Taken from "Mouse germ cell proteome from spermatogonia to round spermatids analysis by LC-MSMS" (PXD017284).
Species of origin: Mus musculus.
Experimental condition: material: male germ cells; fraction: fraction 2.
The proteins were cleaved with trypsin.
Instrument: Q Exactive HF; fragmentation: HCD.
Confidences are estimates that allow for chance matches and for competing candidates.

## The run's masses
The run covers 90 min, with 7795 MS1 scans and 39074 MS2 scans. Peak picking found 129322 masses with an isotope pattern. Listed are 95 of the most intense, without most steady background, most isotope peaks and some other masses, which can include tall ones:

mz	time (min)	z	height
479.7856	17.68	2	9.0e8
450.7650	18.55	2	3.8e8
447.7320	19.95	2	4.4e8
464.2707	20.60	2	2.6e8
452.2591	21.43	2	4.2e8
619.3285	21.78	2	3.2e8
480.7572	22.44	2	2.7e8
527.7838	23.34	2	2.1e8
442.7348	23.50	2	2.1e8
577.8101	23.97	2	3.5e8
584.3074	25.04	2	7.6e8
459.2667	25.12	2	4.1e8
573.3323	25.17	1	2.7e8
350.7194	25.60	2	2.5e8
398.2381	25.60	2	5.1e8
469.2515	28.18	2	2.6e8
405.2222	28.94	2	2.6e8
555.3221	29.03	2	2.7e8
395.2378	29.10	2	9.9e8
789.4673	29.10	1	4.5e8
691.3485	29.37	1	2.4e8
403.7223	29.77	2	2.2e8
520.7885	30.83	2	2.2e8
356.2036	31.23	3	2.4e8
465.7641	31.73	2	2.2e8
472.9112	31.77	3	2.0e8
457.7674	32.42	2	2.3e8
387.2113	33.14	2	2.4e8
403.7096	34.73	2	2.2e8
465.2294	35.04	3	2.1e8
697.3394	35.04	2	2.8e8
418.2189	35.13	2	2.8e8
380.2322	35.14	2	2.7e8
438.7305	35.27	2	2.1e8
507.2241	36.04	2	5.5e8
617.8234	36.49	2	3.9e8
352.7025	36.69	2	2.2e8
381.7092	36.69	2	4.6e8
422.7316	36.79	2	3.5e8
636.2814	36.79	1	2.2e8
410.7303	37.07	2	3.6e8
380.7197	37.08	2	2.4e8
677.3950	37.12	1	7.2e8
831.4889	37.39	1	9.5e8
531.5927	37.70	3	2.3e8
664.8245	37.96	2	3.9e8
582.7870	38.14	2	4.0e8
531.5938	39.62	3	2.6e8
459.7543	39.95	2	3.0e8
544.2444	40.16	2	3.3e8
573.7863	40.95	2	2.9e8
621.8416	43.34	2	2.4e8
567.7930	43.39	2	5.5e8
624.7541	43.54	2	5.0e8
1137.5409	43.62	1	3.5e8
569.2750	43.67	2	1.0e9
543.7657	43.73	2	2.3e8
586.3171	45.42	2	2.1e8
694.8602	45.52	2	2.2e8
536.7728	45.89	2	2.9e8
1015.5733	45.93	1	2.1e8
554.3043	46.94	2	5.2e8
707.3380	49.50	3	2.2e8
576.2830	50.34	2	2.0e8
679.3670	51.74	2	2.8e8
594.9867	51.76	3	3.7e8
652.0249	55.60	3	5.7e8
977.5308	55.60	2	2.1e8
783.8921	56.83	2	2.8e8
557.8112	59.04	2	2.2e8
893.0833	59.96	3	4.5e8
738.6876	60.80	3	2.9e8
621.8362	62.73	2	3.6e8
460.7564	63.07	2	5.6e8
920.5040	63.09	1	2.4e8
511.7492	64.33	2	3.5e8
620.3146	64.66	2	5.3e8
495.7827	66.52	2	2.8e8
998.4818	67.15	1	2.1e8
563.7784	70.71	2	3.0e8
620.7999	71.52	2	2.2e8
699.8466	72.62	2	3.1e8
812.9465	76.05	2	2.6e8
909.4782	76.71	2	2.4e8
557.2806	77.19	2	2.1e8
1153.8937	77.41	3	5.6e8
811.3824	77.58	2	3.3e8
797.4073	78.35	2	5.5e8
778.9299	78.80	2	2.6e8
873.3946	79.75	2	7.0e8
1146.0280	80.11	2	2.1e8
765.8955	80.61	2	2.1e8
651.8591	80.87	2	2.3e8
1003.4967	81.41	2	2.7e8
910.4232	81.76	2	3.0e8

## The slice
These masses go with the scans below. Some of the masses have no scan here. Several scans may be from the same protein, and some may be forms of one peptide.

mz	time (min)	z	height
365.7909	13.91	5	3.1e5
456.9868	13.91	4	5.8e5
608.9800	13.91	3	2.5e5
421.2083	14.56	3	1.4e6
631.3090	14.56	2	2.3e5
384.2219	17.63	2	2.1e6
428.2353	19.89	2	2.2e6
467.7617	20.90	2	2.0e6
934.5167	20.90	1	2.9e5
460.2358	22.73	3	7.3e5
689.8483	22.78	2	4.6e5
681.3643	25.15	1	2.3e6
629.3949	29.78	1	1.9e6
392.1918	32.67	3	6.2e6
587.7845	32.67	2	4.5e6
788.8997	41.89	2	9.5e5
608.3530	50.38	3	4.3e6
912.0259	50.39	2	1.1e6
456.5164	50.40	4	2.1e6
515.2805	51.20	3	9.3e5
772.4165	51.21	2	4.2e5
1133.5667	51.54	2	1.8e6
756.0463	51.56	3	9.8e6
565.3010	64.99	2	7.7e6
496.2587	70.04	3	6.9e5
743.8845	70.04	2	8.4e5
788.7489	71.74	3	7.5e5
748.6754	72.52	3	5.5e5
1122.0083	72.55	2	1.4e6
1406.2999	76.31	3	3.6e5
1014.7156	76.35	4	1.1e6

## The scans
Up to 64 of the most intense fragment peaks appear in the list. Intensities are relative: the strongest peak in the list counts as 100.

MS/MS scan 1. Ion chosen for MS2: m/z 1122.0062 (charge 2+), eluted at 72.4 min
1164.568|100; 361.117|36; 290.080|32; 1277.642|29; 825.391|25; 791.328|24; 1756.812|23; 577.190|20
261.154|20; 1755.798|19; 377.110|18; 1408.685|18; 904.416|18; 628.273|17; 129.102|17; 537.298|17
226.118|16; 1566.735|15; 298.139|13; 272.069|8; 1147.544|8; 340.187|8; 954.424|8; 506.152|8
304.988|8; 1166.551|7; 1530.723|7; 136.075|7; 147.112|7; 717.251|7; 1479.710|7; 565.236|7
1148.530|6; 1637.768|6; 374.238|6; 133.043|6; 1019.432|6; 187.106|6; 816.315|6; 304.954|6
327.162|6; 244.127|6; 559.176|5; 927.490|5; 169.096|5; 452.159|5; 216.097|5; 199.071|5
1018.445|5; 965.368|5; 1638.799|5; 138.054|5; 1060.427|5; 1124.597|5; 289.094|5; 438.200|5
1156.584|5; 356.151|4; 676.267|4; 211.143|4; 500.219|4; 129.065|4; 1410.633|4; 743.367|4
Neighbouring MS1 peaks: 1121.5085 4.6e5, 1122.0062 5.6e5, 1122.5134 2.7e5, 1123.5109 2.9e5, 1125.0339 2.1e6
Assignment: VSEC[Carbamidomethyl]EASAMLPLEC[Carbamidomethyl]QYLNK picked at isotope +1
Assignment confidence: 99%
Protein: Negative elongation factor A (Nelfa, Q8BG30)
Annotation: 129.10 [y1-H2O], 133.04 [imm C(cam)], 136.08 [imm Y], 147.11 [y1], 169.10 [b2-H2O], 187.11 [b2], 211.14 [int LP], 244.13 [y2-NH3], 261.15 [y2], 272.07 [int EC[Carbamidomethyl]-H2O], 289.09 [int C[Carbamidomethyl]Q], 290.08 [int EC[Carbamidomethyl]], 298.14 [b3-H2O], 340.19 [int PLE], 361.12 [int C[Carbamidomethyl]EA], 374.24 [y3], 377.11 [int SEC[Carbamidomethyl]], 452.16 [int C[Carbamidomethyl]QY], 506.15 [int SEC[Carbamidomethyl]E], 537.30 [y4], 565.24 [int C[Carbamidomethyl]QYL], 628.27 [int PLEC[Carbamidomethyl]Q], 676.27 [b6], 791.33 [int PLEC[Carbamidomethyl]QY], 816.32 [b8-H2O], 825.39 [y6], 954.42 [y7], 965.37 [b9], 1019.43 [y17-H2O++], 1060.43 [b10-H2O], 1147.54 [y9-NH3], 1164.57 [y9], 1277.64 [y10], 1408.69 [y11], 1479.71 [y12], 1566.74 [y13], 1637.77 [y14]

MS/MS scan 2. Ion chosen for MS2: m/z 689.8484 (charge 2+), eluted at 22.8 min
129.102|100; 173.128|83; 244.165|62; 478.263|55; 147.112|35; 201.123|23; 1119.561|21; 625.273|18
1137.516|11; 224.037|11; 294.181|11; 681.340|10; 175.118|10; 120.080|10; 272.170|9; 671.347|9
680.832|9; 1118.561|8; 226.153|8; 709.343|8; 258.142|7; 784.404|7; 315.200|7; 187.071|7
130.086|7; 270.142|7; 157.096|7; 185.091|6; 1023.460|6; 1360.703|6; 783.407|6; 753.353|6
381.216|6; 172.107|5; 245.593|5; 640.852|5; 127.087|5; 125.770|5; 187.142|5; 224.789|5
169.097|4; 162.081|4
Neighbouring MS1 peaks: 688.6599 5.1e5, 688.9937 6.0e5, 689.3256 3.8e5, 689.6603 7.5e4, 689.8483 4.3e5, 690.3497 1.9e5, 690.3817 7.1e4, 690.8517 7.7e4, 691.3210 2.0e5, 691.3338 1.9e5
Assignment: KLNSGDASQPSFK
Assignment confidence: 99%
Protein: tRNA (adenine(37)-N6)-methyltransferase (Trmo, Q562D6)
Annotation: 120.08 [imm F], 129.10 [y1-H2O], 130.09 [y1-NH3], 147.11 [y1], 294.18 [y2], 381.22 [y3], 478.26 [y4], 681.34 [p-NH3++], 1023.46 [y10], 1137.52 [y11]

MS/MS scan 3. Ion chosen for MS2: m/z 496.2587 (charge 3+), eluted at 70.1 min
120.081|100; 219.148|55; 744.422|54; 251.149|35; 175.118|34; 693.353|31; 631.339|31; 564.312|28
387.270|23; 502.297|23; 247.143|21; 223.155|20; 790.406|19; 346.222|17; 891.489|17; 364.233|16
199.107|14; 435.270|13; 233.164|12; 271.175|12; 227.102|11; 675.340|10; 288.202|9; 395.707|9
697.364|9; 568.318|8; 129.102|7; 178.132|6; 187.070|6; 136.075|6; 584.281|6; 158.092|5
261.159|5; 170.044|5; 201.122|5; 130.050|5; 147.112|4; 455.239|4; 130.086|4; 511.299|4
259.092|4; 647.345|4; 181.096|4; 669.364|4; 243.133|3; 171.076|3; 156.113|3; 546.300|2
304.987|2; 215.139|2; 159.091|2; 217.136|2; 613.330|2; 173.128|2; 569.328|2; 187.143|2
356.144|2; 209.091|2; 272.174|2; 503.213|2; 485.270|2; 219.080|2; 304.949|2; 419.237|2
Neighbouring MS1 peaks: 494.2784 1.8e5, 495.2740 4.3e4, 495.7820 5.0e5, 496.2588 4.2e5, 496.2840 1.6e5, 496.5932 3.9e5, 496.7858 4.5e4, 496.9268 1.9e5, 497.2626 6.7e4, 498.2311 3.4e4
Assignment: HLIFGEPEEFIR
Assignment confidence: 99%
Protein: MAGE family member B1 (Mageb1, Q60761)
Annotation: 120.08 [imm F], 158.09 [y1-NH3], 175.12 [y1], 187.07 [int GE], 199.11 [int EP-CO], 209.09 [int EP-H2O], 223.16 [a2], 227.10 [int EP], 233.16 [int IF-CO], 251.15 [b2], 259.09 [int EE], 261.16 [int IF], 271.18 [y2-NH3], 288.20 [y2], 346.22 [b3-H2O], 356.14 [int EPE], 364.23 [b3], 395.71 [y6++], 435.27 [y3], 503.21 [int PEEF], 511.30 [b4], 546.30 [y4-H2O], 564.31 [y4], 568.32 [b5], 669.36 [a6], 675.34 [y5-H2O], 693.35 [y5], 697.36 [b6], 790.41 [y6]

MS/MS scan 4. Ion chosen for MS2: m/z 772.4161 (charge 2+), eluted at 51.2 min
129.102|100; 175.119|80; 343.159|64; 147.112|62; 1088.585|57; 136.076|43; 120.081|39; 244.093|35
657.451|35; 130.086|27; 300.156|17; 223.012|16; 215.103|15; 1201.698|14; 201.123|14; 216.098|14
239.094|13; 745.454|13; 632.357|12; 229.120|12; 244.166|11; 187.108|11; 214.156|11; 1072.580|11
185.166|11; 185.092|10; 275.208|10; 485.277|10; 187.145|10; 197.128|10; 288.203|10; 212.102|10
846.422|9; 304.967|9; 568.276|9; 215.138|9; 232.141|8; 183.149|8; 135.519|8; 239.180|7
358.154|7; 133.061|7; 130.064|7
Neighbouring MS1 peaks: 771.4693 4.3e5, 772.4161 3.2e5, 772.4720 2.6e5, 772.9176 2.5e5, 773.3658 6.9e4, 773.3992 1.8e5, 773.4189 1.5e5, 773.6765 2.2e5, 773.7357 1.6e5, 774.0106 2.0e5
Assignment: VDQLSQQLEDLKK
Assignment confidence: 99%
Protein: Apoptosis-stimulating of p53 protein 1 (Ppp1r13b, Q62415)
Annotation: 129.10 [y1-H2O], 130.09 [y1-NH3], 147.11 [y1], 187.11 [a2], 215.10 [b2], 275.21 [y2], 343.16 [b3], 632.36 [y5], 745.45 [y6], 1088.59 [y9], 1201.70 [y10]

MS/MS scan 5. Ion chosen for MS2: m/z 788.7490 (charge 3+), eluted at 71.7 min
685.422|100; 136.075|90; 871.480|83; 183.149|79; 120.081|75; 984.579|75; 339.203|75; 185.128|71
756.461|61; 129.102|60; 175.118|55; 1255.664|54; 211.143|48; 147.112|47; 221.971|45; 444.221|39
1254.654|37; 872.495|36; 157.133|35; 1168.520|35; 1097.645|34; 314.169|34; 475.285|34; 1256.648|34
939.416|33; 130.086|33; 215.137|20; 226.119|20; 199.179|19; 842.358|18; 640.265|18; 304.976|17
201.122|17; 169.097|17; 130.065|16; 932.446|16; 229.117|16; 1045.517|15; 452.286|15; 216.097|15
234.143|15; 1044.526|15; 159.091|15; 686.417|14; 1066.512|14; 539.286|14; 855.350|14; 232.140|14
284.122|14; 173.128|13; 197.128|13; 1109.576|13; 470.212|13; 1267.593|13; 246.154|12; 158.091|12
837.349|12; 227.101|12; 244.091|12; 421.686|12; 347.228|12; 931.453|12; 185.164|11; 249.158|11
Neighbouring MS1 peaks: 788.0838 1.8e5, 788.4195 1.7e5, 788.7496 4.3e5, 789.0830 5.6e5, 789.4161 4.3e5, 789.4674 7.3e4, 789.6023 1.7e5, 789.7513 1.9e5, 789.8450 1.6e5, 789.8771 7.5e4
Assignment: LAEPQNQGN[Deamidated]SQVLLDAPIQLSK
Assignment confidence: 50%
Other contenders: LAEPQN[Deamidated]QGNSQVLLDAPIQLSK, 35%
Protein: ATP-binding cassette sub-family F member 3 (Abcf3, Q8K268)
Annotation for the leading candidate: 129.10 [y1-H2O], 130.09 [y1-NH3], 147.11 [y1], 157.13 [a2], 185.13 [b2], 234.14 [y2], 284.12 [int DAP], 314.17 [b3], 339.20 [int PIQ], 347.23 [y3], 452.29 [int PIQL], 475.29 [y4], 539.29 [b5], 640.27 [int PQNQGN[Deamidated]], 685.42 [y6], 756.46 [y7], 871.48 [y8], 984.58 [y9], 1097.65 [y10], 1168.52 [b11], 1267.59 [b12]

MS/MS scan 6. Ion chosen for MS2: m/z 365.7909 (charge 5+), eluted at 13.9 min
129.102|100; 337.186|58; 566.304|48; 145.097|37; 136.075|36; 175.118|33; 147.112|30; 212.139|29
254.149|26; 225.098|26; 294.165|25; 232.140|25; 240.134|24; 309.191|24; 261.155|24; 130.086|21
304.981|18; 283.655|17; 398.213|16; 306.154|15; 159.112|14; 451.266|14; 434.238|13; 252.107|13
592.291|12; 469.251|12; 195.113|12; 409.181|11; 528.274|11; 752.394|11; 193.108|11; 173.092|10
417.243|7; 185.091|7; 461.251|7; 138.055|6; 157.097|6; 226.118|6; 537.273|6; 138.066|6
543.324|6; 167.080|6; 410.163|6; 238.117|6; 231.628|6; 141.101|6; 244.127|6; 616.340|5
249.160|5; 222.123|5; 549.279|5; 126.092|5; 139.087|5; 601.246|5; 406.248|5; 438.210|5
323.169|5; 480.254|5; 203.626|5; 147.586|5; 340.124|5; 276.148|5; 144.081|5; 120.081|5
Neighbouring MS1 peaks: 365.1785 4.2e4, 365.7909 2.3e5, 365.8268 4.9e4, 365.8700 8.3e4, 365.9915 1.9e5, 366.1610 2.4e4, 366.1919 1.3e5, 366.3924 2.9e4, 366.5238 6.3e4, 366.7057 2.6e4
Assignment: EKPPQTAPSHSVPAHNK
Assignment confidence: 90%
Protein: Cytoskeleton-associated protein 2-like (Ckap2l, Q7TS74)
Annotation: 129.10 [y1-H2O], 130.09 [y1-NH3], 147.11 [y1], 240.13 [b2-H2O], 244.13 [y2-NH3], 261.16 [y2], 283.66 [y5++], 306.15 [int PAH], 323.17 [int PPQ], 337.19 [b3-H2O], 398.21 [y3], 409.18 [int PSHS], 434.24 [b4-H2O], 451.27 [int KPPQ], 469.25 [y4], 537.27 [b10++], 549.28 [y5-NH3], 566.30 [y5], 752.39 [b7]

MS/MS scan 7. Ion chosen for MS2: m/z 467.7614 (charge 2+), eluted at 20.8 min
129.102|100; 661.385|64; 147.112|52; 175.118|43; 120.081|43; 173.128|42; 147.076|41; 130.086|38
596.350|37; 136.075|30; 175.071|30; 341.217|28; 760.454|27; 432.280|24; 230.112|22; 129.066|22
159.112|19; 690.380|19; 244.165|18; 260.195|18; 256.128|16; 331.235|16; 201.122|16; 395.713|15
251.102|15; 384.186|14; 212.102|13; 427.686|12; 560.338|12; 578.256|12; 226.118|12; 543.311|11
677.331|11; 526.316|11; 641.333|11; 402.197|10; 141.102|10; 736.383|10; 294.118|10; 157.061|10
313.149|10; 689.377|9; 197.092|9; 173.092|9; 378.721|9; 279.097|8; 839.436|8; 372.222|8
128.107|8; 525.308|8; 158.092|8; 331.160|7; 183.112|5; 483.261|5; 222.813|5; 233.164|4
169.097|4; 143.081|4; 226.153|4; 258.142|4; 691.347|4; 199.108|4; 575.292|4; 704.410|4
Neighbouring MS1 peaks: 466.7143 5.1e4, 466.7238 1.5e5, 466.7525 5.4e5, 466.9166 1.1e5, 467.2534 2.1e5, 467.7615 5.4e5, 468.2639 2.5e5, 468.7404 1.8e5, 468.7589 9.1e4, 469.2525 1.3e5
Assignment: SSVTQTALK
Assignment confidence: 99%
Protein: Cytoskeleton-associated protein 2-like (Ckap2l, Q7TS74)
Annotation: 129.10 [y1-H2O], 130.09 [y1-NH3], 147.08 [a2], 147.11 [y1], 157.06 [b2-H2O], 175.07 [b2], 256.13 [b3-H2O], 260.20 [y2], 313.15 [int TQT-H2O], 331.16 [int TQT], 331.24 [y3], 402.20 [int TQTA], 432.28 [y4], 543.31 [y5-NH3], 560.34 [y5], 661.39 [y6], 760.45 [y7]

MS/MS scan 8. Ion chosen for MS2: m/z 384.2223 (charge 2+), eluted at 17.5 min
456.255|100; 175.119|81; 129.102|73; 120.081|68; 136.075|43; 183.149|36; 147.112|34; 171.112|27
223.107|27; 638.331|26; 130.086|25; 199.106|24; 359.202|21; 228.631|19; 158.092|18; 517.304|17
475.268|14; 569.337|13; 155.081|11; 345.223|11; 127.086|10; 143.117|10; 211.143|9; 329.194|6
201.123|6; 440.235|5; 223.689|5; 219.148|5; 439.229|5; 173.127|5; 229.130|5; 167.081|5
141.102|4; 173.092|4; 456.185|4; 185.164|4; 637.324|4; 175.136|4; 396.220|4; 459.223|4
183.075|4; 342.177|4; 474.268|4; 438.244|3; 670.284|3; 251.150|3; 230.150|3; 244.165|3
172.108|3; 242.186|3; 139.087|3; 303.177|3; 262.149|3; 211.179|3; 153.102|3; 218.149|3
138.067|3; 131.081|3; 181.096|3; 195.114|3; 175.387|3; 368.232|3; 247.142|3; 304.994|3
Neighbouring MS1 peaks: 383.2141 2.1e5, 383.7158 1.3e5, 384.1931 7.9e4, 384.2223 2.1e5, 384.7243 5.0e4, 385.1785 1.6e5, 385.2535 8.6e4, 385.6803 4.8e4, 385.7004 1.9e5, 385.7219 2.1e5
Assignment: TPIPPSR
Assignment confidence: 95%
Protein: Negative elongation factor A (Nelfa, Q8BG30)
Annotation: 158.09 [y1-NH3], 171.11 [a2], 175.12 [y1], 181.10 [b2-H2O], 199.11 [b2], 228.63 [y4++], 262.15 [y2], 342.18 [y3-NH3], 359.20 [y3], 438.24 [y4-H2O], 439.23 [y4-NH3], 456.26 [y4], 569.34 [y5]

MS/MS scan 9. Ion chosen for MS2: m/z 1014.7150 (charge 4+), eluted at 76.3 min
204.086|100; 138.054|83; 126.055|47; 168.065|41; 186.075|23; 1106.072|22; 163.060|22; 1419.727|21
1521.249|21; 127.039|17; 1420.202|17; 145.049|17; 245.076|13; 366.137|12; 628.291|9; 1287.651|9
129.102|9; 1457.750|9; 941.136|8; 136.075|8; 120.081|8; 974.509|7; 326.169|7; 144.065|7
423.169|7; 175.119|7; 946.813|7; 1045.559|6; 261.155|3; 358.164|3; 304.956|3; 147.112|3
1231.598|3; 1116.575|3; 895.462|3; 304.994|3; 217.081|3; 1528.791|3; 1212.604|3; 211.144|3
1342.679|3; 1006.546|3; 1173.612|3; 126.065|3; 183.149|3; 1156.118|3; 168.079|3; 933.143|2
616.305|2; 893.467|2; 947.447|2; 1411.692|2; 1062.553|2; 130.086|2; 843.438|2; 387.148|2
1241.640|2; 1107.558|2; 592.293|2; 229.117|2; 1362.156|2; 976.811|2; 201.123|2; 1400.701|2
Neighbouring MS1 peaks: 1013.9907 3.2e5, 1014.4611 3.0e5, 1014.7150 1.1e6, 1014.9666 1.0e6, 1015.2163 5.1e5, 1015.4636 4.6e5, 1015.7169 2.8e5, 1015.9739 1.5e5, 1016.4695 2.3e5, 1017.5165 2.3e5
Assignment: DEIGN[Glycan:HexNAc2Hex5]VSTSHLLILDDSVEMEIRPR picked at isotope +1
Assignment confidence: 90%
Protein: Dolichyl-diphosphooligosaccharide--protein glycosyltransferase subunit 1 (Rpn1, Q91YQ5)
Annotation: 138.05 [HexNAc fragment oxonium], 144.07 [HexNAc fragment oxonium], 168.07 [HexNAc-2H2O oxonium], 175.12 [y1], 186.08 [HexNAc-H2O oxonium], 201.12 [int LD-CO], 204.09 [HexNAc oxonium], 217.08 [a2], 229.12 [int LD], 245.08 [b2], 358.16 [b3], 366.14 [HexHexNAc oxonium], 616.31 [y10++], 628.29 [b6], 843.44 [y14++], 946.81 [Y0+++], 1062.55 [y18++], 1106.07 [y19++], 1116.58 [y9], 1231.60 [y10], 1419.73 [Y0++], 1521.25 [Y1++]

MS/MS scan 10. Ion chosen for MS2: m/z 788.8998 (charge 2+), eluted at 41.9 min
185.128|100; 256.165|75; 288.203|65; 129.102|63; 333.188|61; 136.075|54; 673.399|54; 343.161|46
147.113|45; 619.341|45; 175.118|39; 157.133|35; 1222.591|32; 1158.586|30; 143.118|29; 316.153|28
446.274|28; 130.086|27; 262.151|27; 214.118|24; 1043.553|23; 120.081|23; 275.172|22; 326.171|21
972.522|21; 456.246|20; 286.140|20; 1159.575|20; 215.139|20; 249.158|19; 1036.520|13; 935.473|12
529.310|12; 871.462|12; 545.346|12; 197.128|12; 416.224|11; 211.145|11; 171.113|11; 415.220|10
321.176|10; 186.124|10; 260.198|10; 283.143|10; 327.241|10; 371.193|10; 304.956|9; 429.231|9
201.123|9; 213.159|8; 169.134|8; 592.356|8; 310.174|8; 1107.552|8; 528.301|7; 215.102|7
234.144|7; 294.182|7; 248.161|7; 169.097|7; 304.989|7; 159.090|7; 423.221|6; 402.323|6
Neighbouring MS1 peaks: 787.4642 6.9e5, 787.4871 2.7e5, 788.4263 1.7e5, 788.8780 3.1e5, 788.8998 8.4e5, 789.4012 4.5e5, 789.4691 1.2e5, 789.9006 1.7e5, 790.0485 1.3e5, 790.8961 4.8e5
Assignment: LAAVDATM[Oxidation]N[Deamidated]QVLASR
Assignment confidence: 99%
Protein: a variant or close relative of Protein disulfide-isomerase A6 (Pdia6, Q922R8)
Annotation: 157.13 [a2], 175.12 [y1], 185.13 [b2], 256.17 [b3], 262.15 [y2], 286.14 [int AVD], 333.19 [y3], 343.16 [int N[Deamidated]QV], 446.27 [y4], 456.25 [int N[Deamidated]QVL], 545.35 [y5], 673.40 [y6], 871.46 [y8-CH4SO], 935.47 [y8], 1036.52 [y9], 1043.55 [y10-CH4SO], 1107.55 [y10], 1222.59 [y11]

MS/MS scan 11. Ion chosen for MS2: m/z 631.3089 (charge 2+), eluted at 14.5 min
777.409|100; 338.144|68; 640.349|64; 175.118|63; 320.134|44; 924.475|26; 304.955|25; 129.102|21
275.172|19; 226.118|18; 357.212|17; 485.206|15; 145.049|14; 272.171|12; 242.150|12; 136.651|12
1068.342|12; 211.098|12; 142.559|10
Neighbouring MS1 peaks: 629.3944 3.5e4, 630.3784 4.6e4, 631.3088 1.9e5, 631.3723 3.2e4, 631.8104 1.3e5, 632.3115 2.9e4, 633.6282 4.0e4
Assignment: EAHFHSLQHR
Assignment confidence: 90%
Protein: Protein FAM104A (Vcf1, Q3TYF6)
Annotation: 175.12 [y1], 242.15 [int LQ], 320.13 [b3-H2O], 338.14 [b3], 640.35 [y5], 777.41 [y6], 924.48 [y7]

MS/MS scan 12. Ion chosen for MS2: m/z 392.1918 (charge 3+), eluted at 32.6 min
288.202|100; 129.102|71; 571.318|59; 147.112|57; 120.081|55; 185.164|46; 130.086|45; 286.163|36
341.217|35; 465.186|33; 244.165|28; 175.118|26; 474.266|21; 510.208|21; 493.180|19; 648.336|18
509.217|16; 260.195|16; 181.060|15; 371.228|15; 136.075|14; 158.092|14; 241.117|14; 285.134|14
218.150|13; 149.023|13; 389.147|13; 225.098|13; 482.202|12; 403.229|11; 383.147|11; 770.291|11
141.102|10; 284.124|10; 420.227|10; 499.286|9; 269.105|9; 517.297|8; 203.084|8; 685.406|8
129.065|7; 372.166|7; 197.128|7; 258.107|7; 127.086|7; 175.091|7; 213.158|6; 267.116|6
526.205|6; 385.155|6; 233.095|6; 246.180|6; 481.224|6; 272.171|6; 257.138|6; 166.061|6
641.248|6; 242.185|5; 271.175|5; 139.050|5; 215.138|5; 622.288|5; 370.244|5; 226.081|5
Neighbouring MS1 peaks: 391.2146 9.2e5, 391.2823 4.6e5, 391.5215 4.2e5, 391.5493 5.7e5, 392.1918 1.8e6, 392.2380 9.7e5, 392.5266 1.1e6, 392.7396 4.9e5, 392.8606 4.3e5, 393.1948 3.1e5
Assignment: QNFHMEQLK
Assignment confidence: 99%
Protein: SWI/SNF complex subunit SMARCC1 (Smarcc1, P97496)
Annotation: 120.08 [imm F], 129.10 [y1-H2O], 130.09 [y1-NH3], 147.11 [y1], 225.10 [b2-H2O], 226.08 [b2-NH3], 242.19 [y2-H2O], 260.20 [y2], 370.24 [y3-H2O], 371.23 [y3-NH3], 372.17 [b3-H2O], 385.16 [b6-H2O++], 389.15 [int MEQ], 499.29 [y4-H2O], 509.22 [b4-H2O], 510.21 [b4-NH3], 517.30 [y4], 526.21 [int HMEQ], 641.25 [b5-NH3], 648.34 [y5], 770.29 [b6-NH3]

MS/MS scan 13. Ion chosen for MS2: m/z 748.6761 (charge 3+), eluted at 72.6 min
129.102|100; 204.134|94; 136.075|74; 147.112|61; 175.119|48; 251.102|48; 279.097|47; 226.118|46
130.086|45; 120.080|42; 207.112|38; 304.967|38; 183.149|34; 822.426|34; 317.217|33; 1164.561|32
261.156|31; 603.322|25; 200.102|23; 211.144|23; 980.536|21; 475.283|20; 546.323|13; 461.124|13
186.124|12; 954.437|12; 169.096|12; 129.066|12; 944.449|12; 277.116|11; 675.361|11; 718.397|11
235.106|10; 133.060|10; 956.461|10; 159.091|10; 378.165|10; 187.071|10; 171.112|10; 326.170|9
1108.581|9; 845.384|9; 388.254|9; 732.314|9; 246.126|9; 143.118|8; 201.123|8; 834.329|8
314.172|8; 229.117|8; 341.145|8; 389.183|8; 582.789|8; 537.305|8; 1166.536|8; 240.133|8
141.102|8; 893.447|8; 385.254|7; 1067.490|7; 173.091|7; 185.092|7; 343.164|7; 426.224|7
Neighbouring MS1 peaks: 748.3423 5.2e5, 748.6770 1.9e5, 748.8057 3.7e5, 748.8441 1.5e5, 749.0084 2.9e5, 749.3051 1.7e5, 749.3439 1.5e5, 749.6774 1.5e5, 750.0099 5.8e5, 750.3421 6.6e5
Assignment: VSEC[Carbamidomethyl]EASAMLPLEC[Carbamidomethyl]QYLNK picked at isotope +2
Assignment confidence: 85%
Protein: Negative elongation factor A (Nelfa, Q8BG30)
Annotation: 129.10 [y1-H2O], 130.09 [y1-NH3], 136.08 [imm Y], 147.11 [y1], 169.10 [b2-H2O], 261.16 [y2], 537.31 [y4], 582.79 [y9++], 834.33 [b8], 954.44 [y7], 1164.56 [y9]

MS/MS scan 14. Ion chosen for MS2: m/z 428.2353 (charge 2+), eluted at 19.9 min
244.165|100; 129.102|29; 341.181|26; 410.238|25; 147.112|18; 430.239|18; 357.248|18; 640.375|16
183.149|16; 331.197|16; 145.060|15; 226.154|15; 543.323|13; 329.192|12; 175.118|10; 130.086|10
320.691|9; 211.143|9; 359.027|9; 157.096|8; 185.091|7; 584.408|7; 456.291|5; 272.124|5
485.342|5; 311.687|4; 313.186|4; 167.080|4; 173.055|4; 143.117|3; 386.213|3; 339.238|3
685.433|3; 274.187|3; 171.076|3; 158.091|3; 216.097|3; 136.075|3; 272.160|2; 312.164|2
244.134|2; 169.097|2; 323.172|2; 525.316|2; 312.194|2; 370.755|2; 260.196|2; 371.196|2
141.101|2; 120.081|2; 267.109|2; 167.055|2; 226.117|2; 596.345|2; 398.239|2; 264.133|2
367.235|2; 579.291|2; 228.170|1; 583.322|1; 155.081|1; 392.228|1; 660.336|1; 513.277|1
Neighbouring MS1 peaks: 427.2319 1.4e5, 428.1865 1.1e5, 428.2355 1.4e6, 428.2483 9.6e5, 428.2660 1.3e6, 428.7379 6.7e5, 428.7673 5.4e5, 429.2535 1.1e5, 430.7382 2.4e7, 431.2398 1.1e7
Assignment: SGAPLTPGR
Assignment confidence: 99%
Protein: Cell death-inducing p53-target protein 1 (Cdip1, Q9DB75)
Annotation: 145.06 [b2], 158.09 [y1-NH3], 175.12 [y1], 216.10 [b3], 226.12 [int GAP], 311.69 [y6-H2O++], 312.16 [y3-NH3], 320.69 [y6++], 329.19 [y3], 430.24 [y4], 525.32 [y5-H2O], 543.32 [y5], 640.38 [y6]
Another precursor seems to contribute: DGVVKPLK (2+), giving 147.11 [y1], 173.06 [b2], 260.20 [y2], 272.12 [b3], 357.25 [y3], 485.34 [y4], 584.41 [y5]

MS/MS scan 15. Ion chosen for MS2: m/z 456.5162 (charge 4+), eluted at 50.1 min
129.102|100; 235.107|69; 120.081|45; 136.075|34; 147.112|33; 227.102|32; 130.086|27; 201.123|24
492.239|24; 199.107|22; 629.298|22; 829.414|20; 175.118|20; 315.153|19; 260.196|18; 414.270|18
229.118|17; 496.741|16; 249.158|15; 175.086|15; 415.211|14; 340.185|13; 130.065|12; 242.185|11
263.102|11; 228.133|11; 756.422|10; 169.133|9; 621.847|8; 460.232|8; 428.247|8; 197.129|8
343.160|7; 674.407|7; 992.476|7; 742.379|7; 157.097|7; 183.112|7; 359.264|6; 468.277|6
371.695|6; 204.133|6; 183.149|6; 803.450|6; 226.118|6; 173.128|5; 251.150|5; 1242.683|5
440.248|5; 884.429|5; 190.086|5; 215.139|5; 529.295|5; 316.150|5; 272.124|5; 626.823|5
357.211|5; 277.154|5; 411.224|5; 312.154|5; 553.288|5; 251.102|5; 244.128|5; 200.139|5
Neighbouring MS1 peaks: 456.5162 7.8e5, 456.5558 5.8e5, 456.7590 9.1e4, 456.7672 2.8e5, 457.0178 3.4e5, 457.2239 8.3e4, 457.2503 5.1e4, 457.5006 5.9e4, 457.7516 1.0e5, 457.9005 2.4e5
Assignment: LPELKPVDKESEVVLK
Assignment confidence: 90%
Protein: ATP-binding cassette sub-family F member 3 (Abcf3, Q8K268)
Annotation: 129.10 [y1-H2O], 130.09 [y1-NH3], 147.11 [y1], 183.15 [a2], 242.19 [y2-H2O], 260.20 [y2], 340.19 [b3], 359.26 [y3], 428.25 [y15++++], 621.85 [y11++], 674.41 [y6], 803.45 [y7], 1242.68 [y11]

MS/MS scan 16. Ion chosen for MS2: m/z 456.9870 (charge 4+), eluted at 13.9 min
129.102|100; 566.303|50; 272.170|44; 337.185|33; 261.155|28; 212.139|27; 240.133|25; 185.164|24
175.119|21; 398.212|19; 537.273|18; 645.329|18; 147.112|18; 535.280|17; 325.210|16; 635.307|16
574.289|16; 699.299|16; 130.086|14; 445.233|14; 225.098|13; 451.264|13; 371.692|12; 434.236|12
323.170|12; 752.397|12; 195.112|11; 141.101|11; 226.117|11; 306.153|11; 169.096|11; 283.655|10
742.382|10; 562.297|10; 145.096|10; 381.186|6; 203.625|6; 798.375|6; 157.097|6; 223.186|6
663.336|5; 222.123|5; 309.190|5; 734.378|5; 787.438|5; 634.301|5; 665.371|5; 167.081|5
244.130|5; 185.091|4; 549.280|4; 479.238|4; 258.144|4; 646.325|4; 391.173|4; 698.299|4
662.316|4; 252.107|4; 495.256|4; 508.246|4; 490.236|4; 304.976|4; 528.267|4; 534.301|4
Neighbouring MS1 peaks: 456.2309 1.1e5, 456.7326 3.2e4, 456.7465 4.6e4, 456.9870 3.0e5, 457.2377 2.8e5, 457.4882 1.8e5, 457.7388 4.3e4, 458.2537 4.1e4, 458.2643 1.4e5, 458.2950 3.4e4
Same neutral mass as scan 6, at another charge and at about the same time. Shared peaks include scan 6's b7, b10++, y1, y2, y3, y5 and y5++.
Assignment: EKPPQTAPSHSVPAHNK
Assignment confidence: 99%
Protein: Cytoskeleton-associated protein 2-like (Ckap2l, Q7TS74)
Annotation: 129.10 [y1-H2O], 130.09 [y1-NH3], 147.11 [y1], 169.10 [b3-H2O++], 240.13 [b2-H2O], 244.13 [y2-NH3], 258.14 [b2], 261.16 [y2], 283.66 [y5++], 306.15 [int PAH], 323.17 [int PPQ], 337.19 [b3-H2O], 381.19 [y3-NH3], 398.21 [y3], 434.24 [b4-H2O], 445.23 [y8++], 451.26 [int KPPQ], 495.26 [int PPQTA], 508.25 [int PSHSV], 528.27 [b10-H2O++], 537.27 [b10++], 549.28 [y5-NH3], 562.30 [b5-H2O], 566.30 [y5], 665.37 [y6], 734.38 [b7-H2O], 752.40 [b7]

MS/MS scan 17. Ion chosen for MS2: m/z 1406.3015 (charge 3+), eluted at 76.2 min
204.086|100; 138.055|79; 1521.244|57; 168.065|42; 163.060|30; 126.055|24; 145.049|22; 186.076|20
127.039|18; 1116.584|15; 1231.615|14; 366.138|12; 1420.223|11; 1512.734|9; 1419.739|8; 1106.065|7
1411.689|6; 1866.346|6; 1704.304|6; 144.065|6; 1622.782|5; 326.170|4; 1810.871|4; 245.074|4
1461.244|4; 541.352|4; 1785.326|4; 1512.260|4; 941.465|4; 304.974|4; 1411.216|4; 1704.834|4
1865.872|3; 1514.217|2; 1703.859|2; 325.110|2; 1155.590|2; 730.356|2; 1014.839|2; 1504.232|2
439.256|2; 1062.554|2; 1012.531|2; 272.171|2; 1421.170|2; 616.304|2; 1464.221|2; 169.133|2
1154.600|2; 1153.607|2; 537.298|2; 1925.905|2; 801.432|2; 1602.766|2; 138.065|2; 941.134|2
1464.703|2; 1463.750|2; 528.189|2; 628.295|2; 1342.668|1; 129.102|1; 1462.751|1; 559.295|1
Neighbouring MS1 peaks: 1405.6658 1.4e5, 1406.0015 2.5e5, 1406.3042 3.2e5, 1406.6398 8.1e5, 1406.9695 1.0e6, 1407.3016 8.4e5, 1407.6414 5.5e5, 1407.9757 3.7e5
Assignment: DEIGN[Glycan:HexNAc2Hex6]VSTSHLLILDDSVEMEIRPR
Assignment confidence: 90%
Protein: Dolichyl-diphosphooligosaccharide--protein glycosyltransferase subunit 1 (Rpn1, Q91YQ5)
Annotation: 138.06 [HexNAc fragment oxonium], 144.07 [HexNAc fragment oxonium], 168.07 [HexNAc-2H2O oxonium], 186.08 [HexNAc-H2O oxonium], 204.09 [HexNAc oxonium], 245.07 [b2], 272.17 [y2], 366.14 [HexHexNAc oxonium], 528.19 [Hex2HexNAc oxonium], 541.35 [y4], 616.30 [y10++], 628.30 [b6], 730.36 [y12++], 801.43 [y6], 1012.53 [y8-NH3], 1062.55 [y18++], 1106.07 [y19++], 1116.58 [y9], 1155.59 [y20++], 1231.62 [y10], 1521.24 [Y1++], 1622.78 [Y2++], 1704.83 [b16-H2O], 1865.87 [Y5++]

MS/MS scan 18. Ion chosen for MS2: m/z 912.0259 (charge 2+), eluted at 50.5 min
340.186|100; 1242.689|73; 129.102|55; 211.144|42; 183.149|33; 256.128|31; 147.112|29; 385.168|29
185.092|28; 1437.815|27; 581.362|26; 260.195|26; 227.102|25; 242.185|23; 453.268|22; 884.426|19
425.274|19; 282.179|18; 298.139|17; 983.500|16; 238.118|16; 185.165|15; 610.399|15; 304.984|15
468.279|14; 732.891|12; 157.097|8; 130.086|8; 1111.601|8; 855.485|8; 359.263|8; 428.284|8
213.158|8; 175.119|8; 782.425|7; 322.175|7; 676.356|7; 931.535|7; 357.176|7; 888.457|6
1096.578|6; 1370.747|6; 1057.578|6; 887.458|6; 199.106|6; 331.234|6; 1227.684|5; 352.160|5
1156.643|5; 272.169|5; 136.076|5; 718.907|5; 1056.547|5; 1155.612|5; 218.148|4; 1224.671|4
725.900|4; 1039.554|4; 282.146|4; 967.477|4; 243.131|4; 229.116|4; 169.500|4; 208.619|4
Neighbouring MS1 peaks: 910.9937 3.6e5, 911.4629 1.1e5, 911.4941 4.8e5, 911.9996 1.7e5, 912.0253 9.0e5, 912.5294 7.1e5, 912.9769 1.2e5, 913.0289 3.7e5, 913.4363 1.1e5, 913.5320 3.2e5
Same neutral mass as scan 15, at another charge and at about the same time. Shared peaks include that scan's b3, y1, y2, y3 and y11.
Assignment: LPELKPVDKESEVVLK
Assignment confidence: 99%
Protein: ATP-binding cassette sub-family F member 3 (Abcf3, Q8K268)
Annotation: 129.10 [y1-H2O], 130.09 [y1-NH3], 147.11 [y1], 183.15 [a2], 185.17 [int VL-CO], 199.11 [int PE-CO], 211.14 [b2], 213.16 [int VL], 227.10 [int PE], 229.12 [int EV], 242.19 [y2-H2O], 243.13 [int EL], 260.20 [y2], 322.18 [b3-H2O], 340.19 [b3], 359.26 [y3], 425.27 [a4], 453.27 [b4], 468.28 [int PELK], 581.36 [b5], 732.89 [b13++], 782.43 [b14++], 855.49 [y15++], 931.54 [y8], 1224.67 [y11-H2O], 1242.69 [y11]

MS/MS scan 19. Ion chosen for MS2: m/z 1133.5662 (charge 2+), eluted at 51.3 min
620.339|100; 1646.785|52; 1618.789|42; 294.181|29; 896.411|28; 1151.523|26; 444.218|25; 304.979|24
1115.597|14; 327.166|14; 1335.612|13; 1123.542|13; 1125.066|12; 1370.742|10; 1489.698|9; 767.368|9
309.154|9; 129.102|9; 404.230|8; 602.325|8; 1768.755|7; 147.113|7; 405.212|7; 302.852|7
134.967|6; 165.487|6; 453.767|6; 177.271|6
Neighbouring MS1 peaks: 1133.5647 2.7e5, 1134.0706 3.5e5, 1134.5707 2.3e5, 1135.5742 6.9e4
Assignment: EASRPPEEPSAPSPTLPTQFK
Assignment confidence: 90%
Protein: Negative elongation factor A (Nelfa, Q8BG30)
Annotation: 129.10 [y1-H2O], 147.11 [y1], 294.18 [y2], 309.15 [int PTQ-H2O], 327.17 [int PTQ], 404.23 [y3-H2O], 405.21 [y3-NH3], 444.22 [b4], 602.33 [y5-H2O], 620.34 [y5], 767.37 [b7], 896.41 [b8], 1115.60 [y10], 1123.54 [a11], 1125.07 [p-NH3++], 1151.52 [b11], 1335.61 [b13], 1370.74 [y13], 1646.79 [b16]

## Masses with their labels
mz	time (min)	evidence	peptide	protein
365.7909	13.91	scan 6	EKPPQTAPSHSVPAHNK	Ckap2l
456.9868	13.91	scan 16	EKPPQTAPSHSVPAHNK	Ckap2l
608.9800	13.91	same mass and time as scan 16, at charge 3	EKPPQTAPSHSVPAHNK	Ckap2l
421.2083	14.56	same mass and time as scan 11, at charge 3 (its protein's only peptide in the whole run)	EAHFHSLQHR	Vcf1 (rests on one peptide)
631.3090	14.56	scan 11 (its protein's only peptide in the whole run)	EAHFHSLQHR	Vcf1 (rests on one peptide)
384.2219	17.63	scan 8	TPIPPSR	Nelfa
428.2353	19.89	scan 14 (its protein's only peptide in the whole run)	SGAPLTPGR	Cdip1 (rests on one peptide)
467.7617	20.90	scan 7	SSVTQTALK	Ckap2l
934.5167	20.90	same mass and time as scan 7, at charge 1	SSVTQTALK	Ckap2l
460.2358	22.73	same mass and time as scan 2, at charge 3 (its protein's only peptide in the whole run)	KLNSGDASQPSFK	Trmo (rests on one peptide)
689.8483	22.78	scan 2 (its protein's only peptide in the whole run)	KLNSGDASQPSFK	Trmo (rests on one peptide)
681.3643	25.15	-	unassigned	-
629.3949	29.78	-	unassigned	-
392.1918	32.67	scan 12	QNFHMEQLK	Smarcc1
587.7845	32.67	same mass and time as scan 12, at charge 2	QNFHMEQLK	Smarcc1
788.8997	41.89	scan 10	LAAVDATM[Oxidation]N[Deamidated]QVLASR	a variant or close relative of Pdia6
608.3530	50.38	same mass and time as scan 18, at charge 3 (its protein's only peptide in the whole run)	LPELKPVDKESEVVLK	Abcf3 (rests on one peptide)
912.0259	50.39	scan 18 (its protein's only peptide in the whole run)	LPELKPVDKESEVVLK	Abcf3 (rests on one peptide)
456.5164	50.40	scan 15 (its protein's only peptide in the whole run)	LPELKPVDKESEVVLK	Abcf3 (rests on one peptide)
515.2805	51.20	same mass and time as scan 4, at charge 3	VDQLSQQLEDLKK	Ppp1r13b
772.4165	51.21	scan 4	VDQLSQQLEDLKK	Ppp1r13b
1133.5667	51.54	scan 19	EASRPPEEPSAPSPTLPTQFK	Nelfa
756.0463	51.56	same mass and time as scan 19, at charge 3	EASRPPEEPSAPSPTLPTQFK	Nelfa
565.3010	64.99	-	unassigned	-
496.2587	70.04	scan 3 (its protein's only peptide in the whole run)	HLIFGEPEEFIR	Mageb1 (rests on one peptide)
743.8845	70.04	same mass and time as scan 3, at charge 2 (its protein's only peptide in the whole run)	HLIFGEPEEFIR	Mageb1 (rests on one peptide)
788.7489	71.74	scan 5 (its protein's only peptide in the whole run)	LAEPQNQGN[Deamidated]SQVLLDAPIQLSK (site uncertain)	Abcf3 (rests on one peptide)
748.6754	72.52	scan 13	VSEC[Carbamidomethyl]EASAMLPLEC[Carbamidomethyl]QYLNK picked at isotope +2	Nelfa
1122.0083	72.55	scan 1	VSEC[Carbamidomethyl]EASAMLPLEC[Carbamidomethyl]QYLNK picked at isotope +1	Nelfa
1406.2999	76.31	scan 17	DEIGN[Glycan:HexNAc2Hex6]VSTSHLLILDDSVEMEIRPR	Rpn1
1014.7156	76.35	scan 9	DEIGN[Glycan:HexNAc2Hex5]VSTSHLLILDDSVEMEIRPR picked at isotope +1	Rpn1

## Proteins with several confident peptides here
- Scans 1, 8, 13 and 19: 3 peptides of Negative elongation factor A (Nelfa, Q8BG30). These scans cover residues 128-146, 239-245 and 351-371 of its 530 residues.
- Scans 5, 15 and 18: 2 peptides of ATP-binding cassette sub-family F member 3 (Abcf3, Q8K268). These scans cover residues 74-95 and 464-479 of its 709 residues.
- Scans 6, 7 and 16: 2 peptides of Cytoskeleton-associated protein 2-like (Ckap2l, Q7TS74). These scans cover residues 227-235 and 269-285 of its 745 residues.